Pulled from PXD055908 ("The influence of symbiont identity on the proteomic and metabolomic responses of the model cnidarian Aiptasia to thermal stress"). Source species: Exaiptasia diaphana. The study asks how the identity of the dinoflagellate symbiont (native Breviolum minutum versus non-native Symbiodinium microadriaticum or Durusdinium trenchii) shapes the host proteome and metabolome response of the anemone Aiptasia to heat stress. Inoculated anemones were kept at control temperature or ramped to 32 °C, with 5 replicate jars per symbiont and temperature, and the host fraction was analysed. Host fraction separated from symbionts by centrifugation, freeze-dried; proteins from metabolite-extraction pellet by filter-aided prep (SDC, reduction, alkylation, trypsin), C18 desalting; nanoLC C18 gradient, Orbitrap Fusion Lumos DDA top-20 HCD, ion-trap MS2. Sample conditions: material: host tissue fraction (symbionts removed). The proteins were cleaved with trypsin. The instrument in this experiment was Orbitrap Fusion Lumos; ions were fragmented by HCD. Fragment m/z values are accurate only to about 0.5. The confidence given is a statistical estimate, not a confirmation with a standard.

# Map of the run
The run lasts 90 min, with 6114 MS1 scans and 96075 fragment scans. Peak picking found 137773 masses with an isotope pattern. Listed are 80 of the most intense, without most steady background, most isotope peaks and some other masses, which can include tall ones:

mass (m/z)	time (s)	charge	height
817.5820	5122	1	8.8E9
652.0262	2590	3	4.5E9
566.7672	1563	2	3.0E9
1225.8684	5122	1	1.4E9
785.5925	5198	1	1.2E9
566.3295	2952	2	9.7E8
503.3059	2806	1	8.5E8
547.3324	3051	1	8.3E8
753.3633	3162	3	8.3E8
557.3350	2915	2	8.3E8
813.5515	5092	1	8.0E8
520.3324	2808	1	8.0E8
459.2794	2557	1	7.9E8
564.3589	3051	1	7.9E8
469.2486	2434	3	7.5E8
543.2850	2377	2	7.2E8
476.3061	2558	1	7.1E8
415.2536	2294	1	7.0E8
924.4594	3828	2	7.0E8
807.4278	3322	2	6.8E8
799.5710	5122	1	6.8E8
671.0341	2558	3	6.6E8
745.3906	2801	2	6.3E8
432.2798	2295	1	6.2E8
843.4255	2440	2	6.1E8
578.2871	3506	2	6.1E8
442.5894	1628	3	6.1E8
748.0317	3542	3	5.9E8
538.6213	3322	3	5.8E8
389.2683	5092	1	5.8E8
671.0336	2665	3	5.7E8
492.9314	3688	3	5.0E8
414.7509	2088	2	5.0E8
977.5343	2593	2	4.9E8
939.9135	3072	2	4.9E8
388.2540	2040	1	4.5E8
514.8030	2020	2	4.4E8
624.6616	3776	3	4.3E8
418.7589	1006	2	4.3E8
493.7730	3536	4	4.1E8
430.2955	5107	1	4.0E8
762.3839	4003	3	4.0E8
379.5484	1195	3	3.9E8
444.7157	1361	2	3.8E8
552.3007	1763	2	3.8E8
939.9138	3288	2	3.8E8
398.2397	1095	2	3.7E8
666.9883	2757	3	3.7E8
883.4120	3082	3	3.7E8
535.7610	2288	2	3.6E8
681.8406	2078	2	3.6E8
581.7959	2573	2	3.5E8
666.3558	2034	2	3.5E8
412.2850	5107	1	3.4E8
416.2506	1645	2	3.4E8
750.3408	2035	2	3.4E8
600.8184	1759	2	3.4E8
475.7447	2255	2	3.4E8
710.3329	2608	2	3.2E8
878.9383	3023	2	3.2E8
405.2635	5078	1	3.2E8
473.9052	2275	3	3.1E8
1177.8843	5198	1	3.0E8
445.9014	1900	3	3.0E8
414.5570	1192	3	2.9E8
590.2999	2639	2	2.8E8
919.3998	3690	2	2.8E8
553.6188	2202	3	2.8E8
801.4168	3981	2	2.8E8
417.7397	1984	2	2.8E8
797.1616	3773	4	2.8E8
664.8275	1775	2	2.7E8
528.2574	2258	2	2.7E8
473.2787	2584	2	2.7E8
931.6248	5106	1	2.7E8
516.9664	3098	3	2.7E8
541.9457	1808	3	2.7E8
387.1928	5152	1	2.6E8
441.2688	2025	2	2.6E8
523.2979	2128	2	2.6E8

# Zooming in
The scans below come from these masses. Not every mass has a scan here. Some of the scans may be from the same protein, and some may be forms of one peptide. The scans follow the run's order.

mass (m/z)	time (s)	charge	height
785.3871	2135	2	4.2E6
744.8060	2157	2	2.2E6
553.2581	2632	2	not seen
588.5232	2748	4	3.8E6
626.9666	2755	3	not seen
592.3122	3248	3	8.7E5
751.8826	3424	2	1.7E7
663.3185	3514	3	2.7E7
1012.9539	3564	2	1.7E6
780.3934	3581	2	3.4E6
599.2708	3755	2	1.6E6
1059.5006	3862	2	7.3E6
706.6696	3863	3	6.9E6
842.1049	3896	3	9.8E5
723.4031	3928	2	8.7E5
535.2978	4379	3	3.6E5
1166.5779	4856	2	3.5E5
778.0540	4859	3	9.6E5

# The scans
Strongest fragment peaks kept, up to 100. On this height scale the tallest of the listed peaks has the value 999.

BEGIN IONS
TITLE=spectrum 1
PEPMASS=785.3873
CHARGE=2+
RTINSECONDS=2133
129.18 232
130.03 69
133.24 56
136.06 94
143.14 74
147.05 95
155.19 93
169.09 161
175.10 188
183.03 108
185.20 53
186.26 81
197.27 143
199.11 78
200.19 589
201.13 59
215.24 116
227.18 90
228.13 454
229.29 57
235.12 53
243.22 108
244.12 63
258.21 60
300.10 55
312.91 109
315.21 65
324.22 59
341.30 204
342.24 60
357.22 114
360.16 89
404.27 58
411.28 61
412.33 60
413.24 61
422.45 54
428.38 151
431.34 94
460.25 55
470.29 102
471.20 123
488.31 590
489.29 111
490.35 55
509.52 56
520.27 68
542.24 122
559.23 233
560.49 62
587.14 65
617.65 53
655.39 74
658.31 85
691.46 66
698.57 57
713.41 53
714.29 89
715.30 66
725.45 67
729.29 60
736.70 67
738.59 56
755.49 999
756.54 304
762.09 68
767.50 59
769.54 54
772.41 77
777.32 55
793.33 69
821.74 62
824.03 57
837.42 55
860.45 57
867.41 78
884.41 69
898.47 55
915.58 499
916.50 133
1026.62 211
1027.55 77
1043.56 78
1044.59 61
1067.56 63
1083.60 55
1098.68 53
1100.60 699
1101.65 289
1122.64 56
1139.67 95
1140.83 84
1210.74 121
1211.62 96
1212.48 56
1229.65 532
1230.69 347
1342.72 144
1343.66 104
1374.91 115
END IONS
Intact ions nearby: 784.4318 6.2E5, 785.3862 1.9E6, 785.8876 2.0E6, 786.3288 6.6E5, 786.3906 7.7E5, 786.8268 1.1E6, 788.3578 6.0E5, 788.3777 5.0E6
Proposed peptide: NLLEGQC[Carbamidomethyl]PVAPSER
P(correct): 0.99
From: P-type domain-containing protein (A0A913XL48)
Ion assignments: y1+ at 175.10; y4+ at 488.31; y5+ at 559.23; y6+ at 658.31; y7+ at 755.49; y8+ at 915.58; y9+ at 1043.56; y10+ at 1100.60; y11+ at 1229.65; y12+ at 1342.72; b2+ at 228.13; b3+ at 341.30; b4+ at 470.29; b6+ at 655.39; y4-NH3+ at 471.20; y8-NH3+ at 898.47; y9-NH3+ at 1026.62; y10-NH3+ at 1083.60; b3-NH3+ at 324.22; a2+ at 200.19; y4+ isotope at 489.29; y7+ isotope at 756.54; y8+ isotope at 916.50; y9-NH3+ isotope at 1027.55; y9+ isotope at 1044.59; y10+ isotope at 1101.65; y11+ isotope at 1230.69; y12+ isotope at 1343.66

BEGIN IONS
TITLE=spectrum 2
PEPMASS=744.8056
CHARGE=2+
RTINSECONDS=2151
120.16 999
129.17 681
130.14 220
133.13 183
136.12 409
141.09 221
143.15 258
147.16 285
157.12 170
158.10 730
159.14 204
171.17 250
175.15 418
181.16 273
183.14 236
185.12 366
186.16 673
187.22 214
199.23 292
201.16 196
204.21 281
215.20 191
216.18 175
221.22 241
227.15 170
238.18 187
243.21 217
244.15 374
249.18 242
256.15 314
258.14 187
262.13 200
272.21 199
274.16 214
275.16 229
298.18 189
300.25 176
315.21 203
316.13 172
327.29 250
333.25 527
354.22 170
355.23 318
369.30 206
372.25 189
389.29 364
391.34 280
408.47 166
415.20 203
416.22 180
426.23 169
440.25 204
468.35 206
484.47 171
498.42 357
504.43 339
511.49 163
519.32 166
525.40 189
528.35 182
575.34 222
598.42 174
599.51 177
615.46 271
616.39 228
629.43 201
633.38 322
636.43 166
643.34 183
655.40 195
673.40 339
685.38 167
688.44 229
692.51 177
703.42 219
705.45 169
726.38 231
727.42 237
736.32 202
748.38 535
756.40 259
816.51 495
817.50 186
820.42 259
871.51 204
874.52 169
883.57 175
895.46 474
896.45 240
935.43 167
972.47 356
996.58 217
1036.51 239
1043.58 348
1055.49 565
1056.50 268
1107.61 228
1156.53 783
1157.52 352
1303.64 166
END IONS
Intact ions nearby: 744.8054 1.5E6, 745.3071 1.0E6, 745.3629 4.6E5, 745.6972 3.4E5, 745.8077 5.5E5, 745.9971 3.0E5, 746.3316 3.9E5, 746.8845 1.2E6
Proposed peptide: NAFTC[Carbamidomethyl]FDEDNAGK
P(correct): 0.99
From: EF-hand domain-containing protein (A0A913XCP3)
Ion assignments: y1+ at 147.16; y2+ at 204.21; y3+ at 275.16; y4+ at 389.29; y5+ at 504.43; y6+ at 633.38; y7+ at 748.38; y8+ at 895.46; y9+ at 1055.49; y9++ at 528.35; y10+ at 1156.53; y11+ at 1303.64; b2+ at 186.16; b3+ at 333.25; y1-H2O+ at 129.17; y4-NH3+ at 372.25; b3-H2O+ at 315.21; a2+ at 158.10; immonium F at 120.16; y8+ isotope at 896.45; y9+ isotope at 1056.50; y10+ isotope at 1157.52

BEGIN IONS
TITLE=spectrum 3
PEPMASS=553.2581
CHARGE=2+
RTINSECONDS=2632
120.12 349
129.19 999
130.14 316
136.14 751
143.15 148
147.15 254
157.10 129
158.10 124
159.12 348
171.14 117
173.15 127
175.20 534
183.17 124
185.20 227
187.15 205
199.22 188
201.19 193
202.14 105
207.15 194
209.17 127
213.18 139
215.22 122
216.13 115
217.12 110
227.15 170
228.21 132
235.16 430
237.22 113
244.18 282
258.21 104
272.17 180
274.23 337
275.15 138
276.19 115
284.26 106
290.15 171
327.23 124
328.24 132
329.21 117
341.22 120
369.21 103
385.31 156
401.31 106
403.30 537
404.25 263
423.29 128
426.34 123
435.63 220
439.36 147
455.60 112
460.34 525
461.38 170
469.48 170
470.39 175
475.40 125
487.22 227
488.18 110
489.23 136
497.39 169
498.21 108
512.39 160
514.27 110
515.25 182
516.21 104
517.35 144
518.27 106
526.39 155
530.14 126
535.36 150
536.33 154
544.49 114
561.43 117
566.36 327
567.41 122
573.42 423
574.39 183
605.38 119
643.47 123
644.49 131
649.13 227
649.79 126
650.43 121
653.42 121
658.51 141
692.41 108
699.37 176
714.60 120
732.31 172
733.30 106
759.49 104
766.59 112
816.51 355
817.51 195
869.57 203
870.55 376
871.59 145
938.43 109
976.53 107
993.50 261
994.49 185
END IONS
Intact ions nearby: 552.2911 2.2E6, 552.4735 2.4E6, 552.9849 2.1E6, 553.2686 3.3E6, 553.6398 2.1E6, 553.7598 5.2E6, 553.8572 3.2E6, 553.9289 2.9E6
Proposed peptide: EC[Carbamidomethyl]GWLGIDR
P(correct): 0.99
From: P-type domain-containing protein (A0A913XL48)
Ion assignments: y1+ at 175.20; y3+ at 403.30; y4+ at 460.34; y5+ at 573.42; y6+ at 759.49; y7+ at 816.51; y8+ at 976.53; y3-H2O+ at 385.31; b4-H2O+ at 515.25; b2-H2O+ or y2-H2O+ at 272.17; b2+ or y2+ at 290.15; precursor-H2O++ at 544.49; immonium W at 159.12; y4+ isotope at 461.38; y5+ isotope at 574.39; y7+ isotope at 817.51

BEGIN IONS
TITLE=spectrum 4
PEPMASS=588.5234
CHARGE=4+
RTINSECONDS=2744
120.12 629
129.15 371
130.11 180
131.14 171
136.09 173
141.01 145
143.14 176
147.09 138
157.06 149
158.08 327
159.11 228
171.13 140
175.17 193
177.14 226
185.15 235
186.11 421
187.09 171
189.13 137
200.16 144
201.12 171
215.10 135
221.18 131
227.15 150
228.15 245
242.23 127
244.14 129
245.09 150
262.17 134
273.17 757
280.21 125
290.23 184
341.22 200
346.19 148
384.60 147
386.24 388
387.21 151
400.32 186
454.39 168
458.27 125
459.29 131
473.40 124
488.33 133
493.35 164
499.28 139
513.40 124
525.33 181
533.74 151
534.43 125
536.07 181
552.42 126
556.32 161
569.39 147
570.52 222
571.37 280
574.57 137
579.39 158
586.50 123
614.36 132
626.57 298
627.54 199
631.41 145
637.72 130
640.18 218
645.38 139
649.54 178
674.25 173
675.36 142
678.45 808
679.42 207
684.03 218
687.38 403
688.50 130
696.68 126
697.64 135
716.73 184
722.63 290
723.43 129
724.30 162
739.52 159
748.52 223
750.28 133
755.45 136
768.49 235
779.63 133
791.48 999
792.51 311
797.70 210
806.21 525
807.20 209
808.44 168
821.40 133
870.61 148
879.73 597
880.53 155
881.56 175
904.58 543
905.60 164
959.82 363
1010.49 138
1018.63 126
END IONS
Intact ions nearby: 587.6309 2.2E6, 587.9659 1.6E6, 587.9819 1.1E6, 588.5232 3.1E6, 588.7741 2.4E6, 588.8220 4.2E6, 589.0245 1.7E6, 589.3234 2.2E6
Proposed peptide: NAFTC[Carbamidomethyl]FDEDNAGKIHEDVLR
P(correct): 0.99
From: EF-hand domain-containing protein (A0A913XCP3)
Ion assignments: y1+ at 175.17; y5+ at 631.41; y6+ at 768.49; y7+ at 881.56; y10++ at 569.39; y11++ at 626.57; y12++ at 684.03; y13++ at 748.52; y14++ at 806.21; y15++ at 879.73; y16++ at 959.82; b2+ at 186.11; a2+ at 158.08; immonium F at 120.12

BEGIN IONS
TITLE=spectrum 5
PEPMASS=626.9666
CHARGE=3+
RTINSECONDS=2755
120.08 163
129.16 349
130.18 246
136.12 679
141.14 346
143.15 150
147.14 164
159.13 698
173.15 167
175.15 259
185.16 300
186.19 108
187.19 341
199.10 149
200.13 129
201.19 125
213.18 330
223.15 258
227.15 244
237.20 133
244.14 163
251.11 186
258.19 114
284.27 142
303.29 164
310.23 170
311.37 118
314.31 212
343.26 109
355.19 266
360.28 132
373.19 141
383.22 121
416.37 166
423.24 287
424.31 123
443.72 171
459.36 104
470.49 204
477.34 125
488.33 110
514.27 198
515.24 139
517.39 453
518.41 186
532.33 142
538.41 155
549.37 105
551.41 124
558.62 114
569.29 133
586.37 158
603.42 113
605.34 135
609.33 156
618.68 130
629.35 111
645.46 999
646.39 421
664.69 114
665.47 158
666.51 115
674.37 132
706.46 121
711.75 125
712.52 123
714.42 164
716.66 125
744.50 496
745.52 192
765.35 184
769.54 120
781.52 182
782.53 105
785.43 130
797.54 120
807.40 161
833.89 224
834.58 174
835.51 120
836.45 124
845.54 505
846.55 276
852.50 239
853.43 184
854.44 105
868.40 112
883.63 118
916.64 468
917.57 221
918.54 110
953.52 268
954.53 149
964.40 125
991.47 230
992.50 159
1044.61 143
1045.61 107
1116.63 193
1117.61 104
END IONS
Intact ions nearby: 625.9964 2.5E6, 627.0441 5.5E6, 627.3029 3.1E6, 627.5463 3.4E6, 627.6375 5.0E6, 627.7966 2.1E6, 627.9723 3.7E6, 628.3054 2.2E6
Proposed peptide: unidentified

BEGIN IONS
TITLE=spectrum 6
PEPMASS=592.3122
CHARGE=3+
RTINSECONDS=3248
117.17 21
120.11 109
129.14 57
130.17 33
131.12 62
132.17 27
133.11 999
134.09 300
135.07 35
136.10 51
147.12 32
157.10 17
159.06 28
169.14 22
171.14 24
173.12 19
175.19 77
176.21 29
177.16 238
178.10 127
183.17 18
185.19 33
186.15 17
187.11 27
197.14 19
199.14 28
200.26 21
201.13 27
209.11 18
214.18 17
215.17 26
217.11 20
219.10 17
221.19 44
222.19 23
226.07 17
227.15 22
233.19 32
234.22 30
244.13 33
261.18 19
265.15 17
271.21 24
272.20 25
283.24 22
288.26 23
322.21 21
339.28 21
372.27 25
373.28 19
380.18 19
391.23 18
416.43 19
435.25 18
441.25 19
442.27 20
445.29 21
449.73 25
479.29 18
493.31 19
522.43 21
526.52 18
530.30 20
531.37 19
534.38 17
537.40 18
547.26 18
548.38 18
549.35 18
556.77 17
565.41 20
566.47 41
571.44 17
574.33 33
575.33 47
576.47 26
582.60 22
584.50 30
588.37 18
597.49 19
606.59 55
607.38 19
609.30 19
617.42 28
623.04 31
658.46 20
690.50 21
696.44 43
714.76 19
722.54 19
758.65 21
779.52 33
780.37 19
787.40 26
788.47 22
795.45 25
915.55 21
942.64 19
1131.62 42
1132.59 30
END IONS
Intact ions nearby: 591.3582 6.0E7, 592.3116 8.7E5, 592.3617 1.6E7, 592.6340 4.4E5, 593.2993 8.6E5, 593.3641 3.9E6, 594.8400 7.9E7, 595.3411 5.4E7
Proposed peptide: VNGLFISEQGLSHFAR
P(correct): 0.90
From: Dynamin N-terminal domain-containing protein (A0A913XXL3)
Ion assignments: y1+ at 175.19; y4+ at 530.30; y5+ at 617.42; y7+ at 787.40; y8+ at 915.55; y10+ at 1131.62; y10++ at 566.47; y12++ at 696.44; b3+ at 271.21; immonium F at 120.11; y10+ isotope at 1132.59

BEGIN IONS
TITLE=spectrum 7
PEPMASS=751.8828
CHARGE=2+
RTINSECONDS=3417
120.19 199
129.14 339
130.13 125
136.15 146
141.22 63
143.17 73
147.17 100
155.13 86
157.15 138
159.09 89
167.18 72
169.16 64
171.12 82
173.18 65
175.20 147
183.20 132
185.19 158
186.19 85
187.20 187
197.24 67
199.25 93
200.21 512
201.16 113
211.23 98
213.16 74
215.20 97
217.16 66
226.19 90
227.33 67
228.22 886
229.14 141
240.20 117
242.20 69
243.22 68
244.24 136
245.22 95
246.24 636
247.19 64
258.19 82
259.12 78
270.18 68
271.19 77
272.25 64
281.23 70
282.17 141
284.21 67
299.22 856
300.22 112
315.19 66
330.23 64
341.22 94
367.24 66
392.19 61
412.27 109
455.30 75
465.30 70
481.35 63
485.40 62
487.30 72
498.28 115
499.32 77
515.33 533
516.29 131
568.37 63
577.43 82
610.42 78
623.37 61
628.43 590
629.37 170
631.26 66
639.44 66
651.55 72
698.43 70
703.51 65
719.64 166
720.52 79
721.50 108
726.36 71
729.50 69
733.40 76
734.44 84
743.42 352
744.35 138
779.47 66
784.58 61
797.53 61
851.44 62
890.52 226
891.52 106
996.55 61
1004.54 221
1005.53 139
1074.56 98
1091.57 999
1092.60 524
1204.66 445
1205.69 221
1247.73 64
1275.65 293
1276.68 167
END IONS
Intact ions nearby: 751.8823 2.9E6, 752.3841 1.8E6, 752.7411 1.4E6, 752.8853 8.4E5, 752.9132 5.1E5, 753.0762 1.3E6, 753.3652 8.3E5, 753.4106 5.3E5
Proposed peptide: NLAISNFDLPGDAR
P(correct): 0.99
From: Actin-related protein 2/3 complex subunit 3 (A0A913Y152)
Ion assignments: y1+ at 175.20; y2+ at 246.24; y5+ at 515.33; y6+ at 628.43; y7+ at 743.42; y8+ at 890.52; y9+ at 1004.54; y10+ at 1091.57; y11+ at 1204.66; y12+ at 1275.65; b2+ at 228.22; b3+ at 299.22; b4+ at 412.27; b5+ at 499.32; y1-H2O+ at 157.15; y5-NH3+ at 498.28; y6-H2O+ at 610.42; y7-NH3+ at 726.36; y10-NH3+ at 1074.56; b2-NH3+ at 211.23; b3-H2O+ at 281.23; b3-NH3+ at 282.17; b5-H2O+ at 481.35; a2+ at 200.21; a3+ at 271.19; immonium F at 120.19; y5+ isotope at 516.29; y6+ isotope at 629.37; y7+ isotope at 744.35; y8+ isotope at 891.52; y9+ isotope at 1005.53; y10+ isotope at 1092.60; y11+ isotope at 1205.69; y12+ isotope at 1276.68

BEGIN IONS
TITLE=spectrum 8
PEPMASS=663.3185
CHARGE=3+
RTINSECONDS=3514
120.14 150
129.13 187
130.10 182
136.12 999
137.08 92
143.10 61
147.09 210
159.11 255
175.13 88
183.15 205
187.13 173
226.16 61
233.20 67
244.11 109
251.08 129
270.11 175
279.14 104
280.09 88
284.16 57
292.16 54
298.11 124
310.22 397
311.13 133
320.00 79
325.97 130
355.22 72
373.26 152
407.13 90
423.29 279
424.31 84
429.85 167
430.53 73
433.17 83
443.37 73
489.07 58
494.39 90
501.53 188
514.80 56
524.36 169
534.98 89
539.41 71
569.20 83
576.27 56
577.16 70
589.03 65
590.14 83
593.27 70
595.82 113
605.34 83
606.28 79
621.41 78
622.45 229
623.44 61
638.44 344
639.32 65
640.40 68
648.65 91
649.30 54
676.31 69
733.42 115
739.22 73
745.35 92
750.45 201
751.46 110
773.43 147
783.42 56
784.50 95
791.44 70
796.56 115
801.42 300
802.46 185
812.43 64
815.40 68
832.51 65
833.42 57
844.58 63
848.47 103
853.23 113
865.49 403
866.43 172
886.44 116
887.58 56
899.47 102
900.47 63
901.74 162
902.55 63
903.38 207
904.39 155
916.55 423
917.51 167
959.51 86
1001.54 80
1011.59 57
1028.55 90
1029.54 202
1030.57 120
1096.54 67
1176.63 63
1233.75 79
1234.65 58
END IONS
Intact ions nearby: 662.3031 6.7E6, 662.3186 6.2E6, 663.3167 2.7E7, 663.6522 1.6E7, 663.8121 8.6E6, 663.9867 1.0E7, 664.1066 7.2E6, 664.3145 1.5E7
Proposed peptide: DAPIDKDGFLDYNTFTR
P(correct): 0.99
From: EF-hand domain-containing protein (A0A913XCP3)
Ion assignments: y1+ at 175.13; y3+ at 423.29; y4+ at 524.36; y5+ at 638.44; y6+ at 801.42; y7+ at 916.55; y8+ at 1029.54; y9+ at 1176.63; y9++ at 589.03; y10+ at 1233.75; y13++ at 796.56; y14++ at 853.23; y15++ at 901.74; b2+ at 187.13; b3+ at 284.16; b6+ at 640.40; b8+ at 812.43; b9+ at 959.51; y5-NH3+ at 621.41; y7-NH3+ at 899.47; y8-H2O+ at 1011.59; b6-H2O+ at 622.45; a2+ at 159.11; immonium F at 120.14; immonium Y at 136.12; y3+ isotope at 424.31; y5+ isotope at 639.32; y6+ isotope at 802.46; y7-NH3+ isotope at 900.47; y7+ isotope at 917.51; y8+ isotope at 1030.57; y10+ isotope at 1234.65

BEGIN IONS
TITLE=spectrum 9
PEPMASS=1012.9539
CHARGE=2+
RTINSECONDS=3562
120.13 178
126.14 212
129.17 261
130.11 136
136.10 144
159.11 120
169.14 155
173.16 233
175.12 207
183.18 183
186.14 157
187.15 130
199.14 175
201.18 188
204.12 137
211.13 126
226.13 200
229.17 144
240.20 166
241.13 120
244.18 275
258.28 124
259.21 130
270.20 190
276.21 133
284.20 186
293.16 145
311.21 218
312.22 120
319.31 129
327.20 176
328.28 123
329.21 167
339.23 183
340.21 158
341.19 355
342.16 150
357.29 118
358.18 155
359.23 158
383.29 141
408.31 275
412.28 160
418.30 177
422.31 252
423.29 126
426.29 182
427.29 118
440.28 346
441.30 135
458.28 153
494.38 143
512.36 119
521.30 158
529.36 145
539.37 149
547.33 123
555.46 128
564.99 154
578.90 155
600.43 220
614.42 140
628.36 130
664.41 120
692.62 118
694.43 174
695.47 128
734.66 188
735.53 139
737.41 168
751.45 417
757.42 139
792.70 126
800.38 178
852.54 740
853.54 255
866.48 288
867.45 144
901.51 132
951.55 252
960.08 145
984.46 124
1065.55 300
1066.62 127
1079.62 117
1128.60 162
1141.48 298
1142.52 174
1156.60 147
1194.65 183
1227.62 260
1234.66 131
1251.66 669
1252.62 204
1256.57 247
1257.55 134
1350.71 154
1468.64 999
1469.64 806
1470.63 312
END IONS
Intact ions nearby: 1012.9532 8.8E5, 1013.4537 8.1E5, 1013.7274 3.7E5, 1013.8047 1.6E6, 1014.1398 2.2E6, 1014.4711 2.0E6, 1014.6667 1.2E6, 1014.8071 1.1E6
Proposed peptide: VGSITVPDDC[Carbamidomethyl]DEFQWTR
P(correct): 0.99
From: Dynamin N-terminal domain-containing protein (A0A913XXL3)
Ion assignments: y1+ at 175.12; y2+ at 276.21; y5+ at 737.41; y6+ at 866.48; y8+ at 1141.48; y9+ at 1256.57; y11+ at 1468.64; b3+ at 244.18; b4+ at 357.29; b5+ at 458.28; y2-NH3+ at 259.21; b3-H2O+ at 226.13; b4-H2O+ at 339.23; b5-H2O+ at 440.28; b6-H2O+ at 539.37; b8-H2O+ at 751.45; a2+ at 129.17; a4+ at 329.21; a6+ at 529.36; immonium F at 120.13; immonium W at 159.11; b5-H2O+ isotope at 441.30; y6+ isotope at 867.45; y8+ isotope at 1142.52; y9+ isotope at 1257.55; y11+ isotope at 1469.64

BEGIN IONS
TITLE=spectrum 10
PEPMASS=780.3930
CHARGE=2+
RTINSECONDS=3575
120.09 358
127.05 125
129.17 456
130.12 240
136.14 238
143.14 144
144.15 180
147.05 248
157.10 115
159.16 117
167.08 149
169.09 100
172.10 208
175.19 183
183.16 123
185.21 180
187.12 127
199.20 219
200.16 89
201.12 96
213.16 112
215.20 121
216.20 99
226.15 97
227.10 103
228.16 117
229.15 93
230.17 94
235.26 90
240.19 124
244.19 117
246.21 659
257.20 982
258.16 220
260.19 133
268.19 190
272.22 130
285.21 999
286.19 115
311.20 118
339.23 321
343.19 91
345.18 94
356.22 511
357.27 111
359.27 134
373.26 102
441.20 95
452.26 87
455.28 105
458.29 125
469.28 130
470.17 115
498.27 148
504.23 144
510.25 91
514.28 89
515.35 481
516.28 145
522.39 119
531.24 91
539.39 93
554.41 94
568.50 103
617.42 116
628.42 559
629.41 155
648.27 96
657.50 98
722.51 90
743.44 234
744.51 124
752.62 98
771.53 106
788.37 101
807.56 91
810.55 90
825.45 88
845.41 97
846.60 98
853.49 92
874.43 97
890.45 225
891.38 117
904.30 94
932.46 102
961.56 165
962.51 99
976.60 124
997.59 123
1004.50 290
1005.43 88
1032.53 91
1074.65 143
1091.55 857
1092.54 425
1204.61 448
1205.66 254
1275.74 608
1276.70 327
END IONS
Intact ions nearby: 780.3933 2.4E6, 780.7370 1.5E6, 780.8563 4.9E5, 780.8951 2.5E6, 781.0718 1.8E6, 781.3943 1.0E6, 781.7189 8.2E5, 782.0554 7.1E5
Against scan 7, the neutral mass is about 57.02 Da heavier. The peaks in common include scan 7's y5+, y6+, y7+, y8+, y9+, y10+, y11+ and y12+. Moved by the same mass: scan 7's b2+ to 285.21, b3+ to 356.22, b4+ to 469.28.
Proposed peptide: [Carbamidomethyl]-NLAISNFDLPGDAR
P(correct): 0.80
From: Actin-related protein 2/3 complex subunit 3 (A0A913Y152), if the peptide is right
Ion assignments: y1+ at 175.19; y2+ at 246.21; y5+ at 515.35; y6+ at 628.42; y7+ at 743.44; y8+ at 890.45; y9+ at 1004.50; y10+ at 1091.55; y11+ at 1204.61; y12+ at 1275.74; b1+ at 172.10; b2+ at 285.21; b3+ at 356.22; b4+ at 469.28; b8+ at 932.46; y1-H2O+ at 157.10; y2-H2O+ at 228.16; y3-H2O+ at 343.19; y5-NH3+ at 498.27; b2-NH3+ at 268.19; b3-NH3+ at 339.23; b4-NH3+ at 452.26; b5-NH3+ at 539.39; a1+ at 144.15; a2+ at 257.20; precursor-H2O++ at 771.53; immonium F at 120.09; b3+ isotope at 357.27; y5+ isotope at 516.28; y6+ isotope at 629.41; y7+ isotope at 744.51; y8+ isotope at 891.38; y9+ isotope at 1005.43; y10+ isotope at 1092.54; y11+ isotope at 1205.66; y12+ isotope at 1276.70

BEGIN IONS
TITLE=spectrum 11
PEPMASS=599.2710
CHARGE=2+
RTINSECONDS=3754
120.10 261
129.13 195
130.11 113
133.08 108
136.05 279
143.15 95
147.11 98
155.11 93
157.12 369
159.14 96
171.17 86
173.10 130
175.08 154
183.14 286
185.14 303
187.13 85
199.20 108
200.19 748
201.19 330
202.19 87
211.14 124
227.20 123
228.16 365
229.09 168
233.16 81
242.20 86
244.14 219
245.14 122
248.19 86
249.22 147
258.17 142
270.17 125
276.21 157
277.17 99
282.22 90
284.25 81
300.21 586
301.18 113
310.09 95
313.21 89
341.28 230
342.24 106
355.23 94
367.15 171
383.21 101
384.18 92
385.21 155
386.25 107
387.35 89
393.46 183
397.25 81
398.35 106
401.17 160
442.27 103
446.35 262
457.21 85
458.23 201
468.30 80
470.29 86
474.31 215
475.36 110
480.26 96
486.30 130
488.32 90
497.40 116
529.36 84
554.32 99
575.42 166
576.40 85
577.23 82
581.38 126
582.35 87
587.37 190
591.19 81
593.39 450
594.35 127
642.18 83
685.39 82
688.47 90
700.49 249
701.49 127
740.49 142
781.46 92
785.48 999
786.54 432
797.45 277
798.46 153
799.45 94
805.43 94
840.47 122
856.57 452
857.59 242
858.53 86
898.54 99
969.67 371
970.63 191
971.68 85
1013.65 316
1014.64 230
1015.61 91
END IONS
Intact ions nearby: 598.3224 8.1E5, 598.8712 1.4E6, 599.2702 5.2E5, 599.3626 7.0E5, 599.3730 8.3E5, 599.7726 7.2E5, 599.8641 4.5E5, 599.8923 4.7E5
Proposed peptide: [Gln->pyro-Glu]-QEC[Carbamidomethyl]GFFGITR
P(correct): 0.85
From: P-type domain-containing protein (A0A913XL48)
Ion assignments: y1+ at 175.08; y2+ at 276.21; y4+ at 446.35; y5+ at 593.39; y6+ at 740.49; y7+ at 797.45; b3+ at 401.17; b4+ at 458.23; y1-H2O+ at 157.12; b3-H2O+ at 383.21; immonium F at 120.10; y5+ isotope at 594.35; y7+ isotope at 798.46

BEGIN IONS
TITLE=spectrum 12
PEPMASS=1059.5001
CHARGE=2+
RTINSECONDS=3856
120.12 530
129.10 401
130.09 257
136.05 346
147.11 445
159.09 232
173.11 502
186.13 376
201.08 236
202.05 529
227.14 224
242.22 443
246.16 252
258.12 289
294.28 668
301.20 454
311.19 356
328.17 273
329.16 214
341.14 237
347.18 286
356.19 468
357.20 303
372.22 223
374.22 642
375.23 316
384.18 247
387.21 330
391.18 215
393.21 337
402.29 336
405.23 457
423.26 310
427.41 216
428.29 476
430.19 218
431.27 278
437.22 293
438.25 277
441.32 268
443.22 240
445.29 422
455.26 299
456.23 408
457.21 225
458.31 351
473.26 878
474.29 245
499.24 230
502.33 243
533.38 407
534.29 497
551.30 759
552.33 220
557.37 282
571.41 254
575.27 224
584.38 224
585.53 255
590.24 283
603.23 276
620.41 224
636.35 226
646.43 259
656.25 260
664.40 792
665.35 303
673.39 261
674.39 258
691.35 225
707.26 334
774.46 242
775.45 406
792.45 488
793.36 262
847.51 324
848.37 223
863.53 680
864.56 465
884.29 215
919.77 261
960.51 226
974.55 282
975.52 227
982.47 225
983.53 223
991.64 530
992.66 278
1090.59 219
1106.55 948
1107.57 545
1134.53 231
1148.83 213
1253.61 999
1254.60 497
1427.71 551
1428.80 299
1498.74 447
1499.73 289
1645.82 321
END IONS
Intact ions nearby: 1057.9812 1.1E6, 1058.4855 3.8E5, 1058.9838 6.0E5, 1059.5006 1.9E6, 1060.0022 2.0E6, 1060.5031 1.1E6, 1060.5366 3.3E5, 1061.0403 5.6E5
Proposed peptide: ATSNVFAMFDQNQIQEFK
P(correct): 0.99
From: EF-hand domain-containing protein (A0A913XCP3)
Ion assignments: y1+ at 147.11; y2+ at 294.28; y3+ at 423.26; y4+ at 551.30; y5+ at 664.40; y6+ at 792.45; y9++ at 575.27; y11+ at 1427.71; y12+ at 1498.74; y13+ at 1645.82; b2+ at 173.11; b4+ at 374.22; b5+ at 473.26; b6+ at 620.41; b7+ at 691.35; y1-H2O+ at 129.10; y5-H2O+ at 646.43; y6-H2O+ at 774.46; b3-H2O+ at 242.22; b4-H2O+ at 356.19; b5-H2O+ at 455.26; b5-NH3+ at 456.23; b6-NH3+ at 603.23; b7-H2O+ at 673.39; a5+ at 445.29; immonium F at 120.12; b5+ isotope at 474.29; y4+ isotope at 552.33; y5+ isotope at 665.35; y6+ isotope at 793.36; y11+ isotope at 1428.80; y12+ isotope at 1499.73

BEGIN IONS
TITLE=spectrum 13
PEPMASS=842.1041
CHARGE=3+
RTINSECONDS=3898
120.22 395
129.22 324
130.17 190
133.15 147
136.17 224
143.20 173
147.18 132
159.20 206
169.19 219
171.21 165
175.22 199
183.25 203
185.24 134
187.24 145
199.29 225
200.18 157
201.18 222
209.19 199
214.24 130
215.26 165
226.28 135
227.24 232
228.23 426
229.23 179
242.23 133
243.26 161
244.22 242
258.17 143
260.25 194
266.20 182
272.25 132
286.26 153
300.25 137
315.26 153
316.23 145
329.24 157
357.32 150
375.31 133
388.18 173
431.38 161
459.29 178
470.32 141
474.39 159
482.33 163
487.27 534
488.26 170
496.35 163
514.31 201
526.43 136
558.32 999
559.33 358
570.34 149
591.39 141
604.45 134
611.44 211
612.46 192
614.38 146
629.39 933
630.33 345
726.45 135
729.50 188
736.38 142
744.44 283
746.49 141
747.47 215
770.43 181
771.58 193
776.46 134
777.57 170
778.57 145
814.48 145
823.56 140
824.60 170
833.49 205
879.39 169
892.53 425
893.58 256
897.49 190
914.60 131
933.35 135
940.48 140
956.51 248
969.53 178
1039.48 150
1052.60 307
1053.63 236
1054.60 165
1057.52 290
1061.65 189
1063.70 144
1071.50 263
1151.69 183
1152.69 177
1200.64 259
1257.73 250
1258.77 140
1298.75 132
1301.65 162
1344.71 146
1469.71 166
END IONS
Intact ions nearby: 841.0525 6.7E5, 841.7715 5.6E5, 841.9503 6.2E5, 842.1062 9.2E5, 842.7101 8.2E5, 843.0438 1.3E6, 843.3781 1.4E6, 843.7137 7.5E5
Proposed peptide: INVNEAQNGLTAFVC[Carbamidomethyl]PALHVDLK at M+1
P(correct): 0.95
From: Dynamin N-terminal domain-containing protein (A0A913XXL3)
Ion assignments: y1+ at 147.18; y2+ at 260.25; y3+ at 375.31; y4+ at 474.39; y5+ at 611.44; y8+ at 892.53; y9+ at 1052.60; y10+ at 1151.69; y11+ at 1298.75; b2+ at 228.23; b5+ at 570.34; b9+ at 940.48; y1-H2O+ at 129.22; y2-H2O+ at 242.23; y2-NH3+ at 243.26; y7-H2O+ at 777.57; b14++ or y13++ at 736.38; immonium F at 120.22; y8+ isotope at 893.58

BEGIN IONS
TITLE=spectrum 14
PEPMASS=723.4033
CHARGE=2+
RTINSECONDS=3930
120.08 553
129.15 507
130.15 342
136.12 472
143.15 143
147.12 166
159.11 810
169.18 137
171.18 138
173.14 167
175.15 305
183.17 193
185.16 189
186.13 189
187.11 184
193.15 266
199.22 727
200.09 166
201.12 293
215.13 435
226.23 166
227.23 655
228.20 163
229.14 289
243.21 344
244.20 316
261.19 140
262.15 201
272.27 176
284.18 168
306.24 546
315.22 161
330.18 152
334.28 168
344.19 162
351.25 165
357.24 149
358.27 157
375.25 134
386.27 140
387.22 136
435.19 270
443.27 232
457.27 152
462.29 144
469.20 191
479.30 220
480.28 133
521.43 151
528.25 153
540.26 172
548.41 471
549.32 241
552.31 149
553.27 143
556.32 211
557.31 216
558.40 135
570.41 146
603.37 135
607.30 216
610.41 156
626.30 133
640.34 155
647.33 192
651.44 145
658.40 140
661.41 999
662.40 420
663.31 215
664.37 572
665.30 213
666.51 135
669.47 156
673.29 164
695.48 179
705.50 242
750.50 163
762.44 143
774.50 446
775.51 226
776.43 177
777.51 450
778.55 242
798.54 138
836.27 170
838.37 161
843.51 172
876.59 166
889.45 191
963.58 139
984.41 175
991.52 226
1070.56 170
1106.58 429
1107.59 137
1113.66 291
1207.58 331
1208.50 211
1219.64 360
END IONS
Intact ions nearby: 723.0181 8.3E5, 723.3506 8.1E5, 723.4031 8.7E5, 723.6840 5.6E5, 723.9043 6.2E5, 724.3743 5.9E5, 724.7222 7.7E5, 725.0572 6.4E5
Proposed peptide: LLLDDVIGQGAFGK
P(correct): 0.99
From: receptor protein-tyrosine kinase (A0A913YIR9)
Ion assignments: y1+ at 147.12; y3+ at 351.25; y5+ at 479.30; y6+ at 607.30; y7+ at 664.37; y8+ at 777.51; y9+ at 876.59; y10+ at 991.52; y11+ at 1106.58; y12+ at 1219.64; y12++ at 610.41; b2+ at 227.23; b5+ at 570.41; b6+ at 669.47; y1-H2O+ at 129.15; y2-H2O+ at 186.13; y5-NH3+ at 462.29; y7-NH3+ at 647.33; b5-H2O+ at 552.31; b6-H2O+ at 651.44; a2+ at 199.22; immonium F at 120.08; y7+ isotope at 665.30; y8+ isotope at 778.55; y11+ isotope at 1107.59

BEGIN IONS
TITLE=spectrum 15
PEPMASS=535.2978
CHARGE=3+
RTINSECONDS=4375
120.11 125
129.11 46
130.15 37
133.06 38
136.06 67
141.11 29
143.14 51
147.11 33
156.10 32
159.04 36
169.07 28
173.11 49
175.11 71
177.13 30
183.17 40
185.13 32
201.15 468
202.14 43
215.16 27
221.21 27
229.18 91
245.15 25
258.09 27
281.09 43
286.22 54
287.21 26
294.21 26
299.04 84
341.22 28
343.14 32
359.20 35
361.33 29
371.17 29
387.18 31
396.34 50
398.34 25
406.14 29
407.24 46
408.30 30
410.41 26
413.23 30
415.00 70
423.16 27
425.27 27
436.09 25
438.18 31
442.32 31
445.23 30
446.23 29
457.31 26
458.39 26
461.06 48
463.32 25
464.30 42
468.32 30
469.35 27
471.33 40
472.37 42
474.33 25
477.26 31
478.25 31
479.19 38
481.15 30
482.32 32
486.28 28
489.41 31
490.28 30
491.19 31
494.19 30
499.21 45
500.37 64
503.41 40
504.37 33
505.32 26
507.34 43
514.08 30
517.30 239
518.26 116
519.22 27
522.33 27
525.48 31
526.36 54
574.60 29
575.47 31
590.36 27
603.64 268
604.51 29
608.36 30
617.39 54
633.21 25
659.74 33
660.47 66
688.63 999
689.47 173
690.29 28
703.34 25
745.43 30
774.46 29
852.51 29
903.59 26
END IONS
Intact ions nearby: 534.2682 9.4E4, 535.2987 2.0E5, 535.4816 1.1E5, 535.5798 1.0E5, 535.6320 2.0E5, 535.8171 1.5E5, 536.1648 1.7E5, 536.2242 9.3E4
Proposed peptide: DIGLGDIEALLYRR
P(correct): 0.99
From: receptor protein-tyrosine kinase (A0A913YIR9)
Ion assignments: y1+ at 175.11; y8++ at 517.30; y10++ at 603.64; y12++ at 688.63; b2+ at 229.18; b3+ at 286.22; a2+ at 201.15; immonium Y at 136.06

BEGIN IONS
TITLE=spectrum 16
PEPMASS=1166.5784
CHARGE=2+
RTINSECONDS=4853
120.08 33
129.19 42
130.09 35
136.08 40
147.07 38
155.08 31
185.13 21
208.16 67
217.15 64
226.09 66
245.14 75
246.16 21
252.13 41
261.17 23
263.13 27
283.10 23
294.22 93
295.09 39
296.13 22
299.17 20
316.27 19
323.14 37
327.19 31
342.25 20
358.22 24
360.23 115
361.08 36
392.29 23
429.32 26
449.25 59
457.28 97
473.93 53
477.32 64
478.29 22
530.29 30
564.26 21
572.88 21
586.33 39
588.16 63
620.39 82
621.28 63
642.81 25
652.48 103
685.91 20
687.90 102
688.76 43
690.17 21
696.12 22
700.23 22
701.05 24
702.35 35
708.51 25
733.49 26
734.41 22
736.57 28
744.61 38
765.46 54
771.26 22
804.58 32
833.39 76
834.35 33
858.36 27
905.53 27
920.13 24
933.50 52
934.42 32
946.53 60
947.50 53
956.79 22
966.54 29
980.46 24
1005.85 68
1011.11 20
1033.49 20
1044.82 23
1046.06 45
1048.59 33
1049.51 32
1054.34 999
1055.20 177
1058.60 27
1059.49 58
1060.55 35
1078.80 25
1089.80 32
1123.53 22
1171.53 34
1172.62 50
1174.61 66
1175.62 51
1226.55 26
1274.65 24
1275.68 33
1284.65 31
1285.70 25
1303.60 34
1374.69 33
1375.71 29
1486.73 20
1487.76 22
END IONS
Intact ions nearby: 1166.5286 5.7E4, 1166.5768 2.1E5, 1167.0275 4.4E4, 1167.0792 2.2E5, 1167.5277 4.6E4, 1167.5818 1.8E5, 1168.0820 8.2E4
Proposed peptide: GPAPPGPQSGPDIIDEALYYFK
P(correct): 0.99
From: Actin-related protein 2/3 complex subunit 3 (A0A913Y152)
Ion assignments: y1+ at 147.07; y2+ at 294.22; y3+ at 457.28; y4+ at 620.39; y5+ at 733.49; y6+ at 804.58; y7+ at 933.50; y8+ at 1048.59; y10+ at 1274.65; y12+ at 1486.73; y19++ at 1054.34; b2+ at 155.08; b3+ at 226.09; b4+ at 323.14; b6+ at 477.32; b8+ at 702.35; b12+ at 1058.60; b13+ at 1171.53; b14+ at 1284.65; y1-H2O+ at 129.19; b3-H2O+ at 208.16; a5+ at 392.29; a6+ at 449.25; immonium F at 120.08; immonium Y at 136.08; b6+ isotope at 478.29; y7+ isotope at 934.42; b14+ isotope at 1285.70; y12+ isotope at 1487.76

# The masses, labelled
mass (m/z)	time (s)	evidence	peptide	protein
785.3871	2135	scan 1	NLLEGQC[Carbamidomethyl]PVAPSER	P-type domain-containing protein (A0A913XL48)
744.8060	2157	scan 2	NAFTC[Carbamidomethyl]FDEDNAGK	EF-hand domain-containing protein (A0A913XCP3)
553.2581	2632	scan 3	EC[Carbamidomethyl]GWLGIDR	P-type domain-containing protein (A0A913XL48)
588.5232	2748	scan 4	NAFTC[Carbamidomethyl]FDEDNAGKIHEDVLR	EF-hand domain-containing protein (A0A913XCP3)
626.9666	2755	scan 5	unlabelled	-
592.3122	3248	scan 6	VNGLFISEQGLSHFAR	Dynamin N-terminal domain-containing protein (A0A913XXL3)
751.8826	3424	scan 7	NLAISNFDLPGDAR	Actin-related protein 2/3 complex subunit 3 (A0A913Y152)
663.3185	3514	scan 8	DAPIDKDGFLDYNTFTR	EF-hand domain-containing protein (A0A913XCP3)
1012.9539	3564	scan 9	VGSITVPDDC[Carbamidomethyl]DEFQWTR	Dynamin N-terminal domain-containing protein (A0A913XXL3)
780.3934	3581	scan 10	[Carbamidomethyl]-NLAISNFDLPGDAR (uncertain)	Actin-related protein 2/3 complex subunit 3 (A0A913Y152), if the peptide is right
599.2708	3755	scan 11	[Gln->pyro-Glu]-QEC[Carbamidomethyl]GFFGITR	P-type domain-containing protein (A0A913XL48)
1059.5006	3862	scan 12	ATSNVFAMFDQNQIQEFK	EF-hand domain-containing protein (A0A913XCP3)
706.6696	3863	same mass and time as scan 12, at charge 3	ATSNVFAMFDQNQIQEFK	EF-hand domain-containing protein (A0A913XCP3)
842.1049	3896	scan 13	INVNEAQNGLTAFVC[Carbamidomethyl]PALHVDLK at M+1	Dynamin N-terminal domain-containing protein (A0A913XXL3)
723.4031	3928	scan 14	LLLDDVIGQGAFGK	receptor protein-tyrosine kinase (A0A913YIR9)
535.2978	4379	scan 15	DIGLGDIEALLYRR	receptor protein-tyrosine kinase (A0A913YIR9)
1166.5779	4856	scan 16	GPAPPGPQSGPDIIDEALYYFK	Actin-related protein 2/3 complex subunit 3 (A0A913Y152)
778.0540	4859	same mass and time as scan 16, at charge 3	GPAPPGPQSGPDIIDEALYYFK	Actin-related protein 2/3 complex subunit 3 (A0A913Y152)

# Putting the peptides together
- Scans 1, 3 and 11: 3 peptides of P-type domain-containing protein (A0A913XL48). These scans cover residues 59-67 and 94-117 of its 376 residues.
- Scans 2, 4, 8 and 12: 4 peptides of EF-hand domain-containing protein (A0A913XCP3). These scans cover residues 16-33, 103-122 and 143-159 of its 170 residues.
- Scans 6, 9 and 13: 3 peptides of Dynamin N-terminal domain-containing protein (A0A913XXL3). These scans cover residues 514-529, 727-743 and 812-834 of its 1241 residues.
- Scans 7 and 16: 2 peptides of Actin-related protein 2/3 complex subunit 3 (A0A913Y152). These scans cover residues 28-49 and 96-109 of its 177 residues. Scan 10 may belong here too.
- Scans 14 and 15: 2 peptides of receptor protein-tyrosine kinase (A0A913YIR9). These scans cover residues 344-357 and 811-824 of its 833 residues.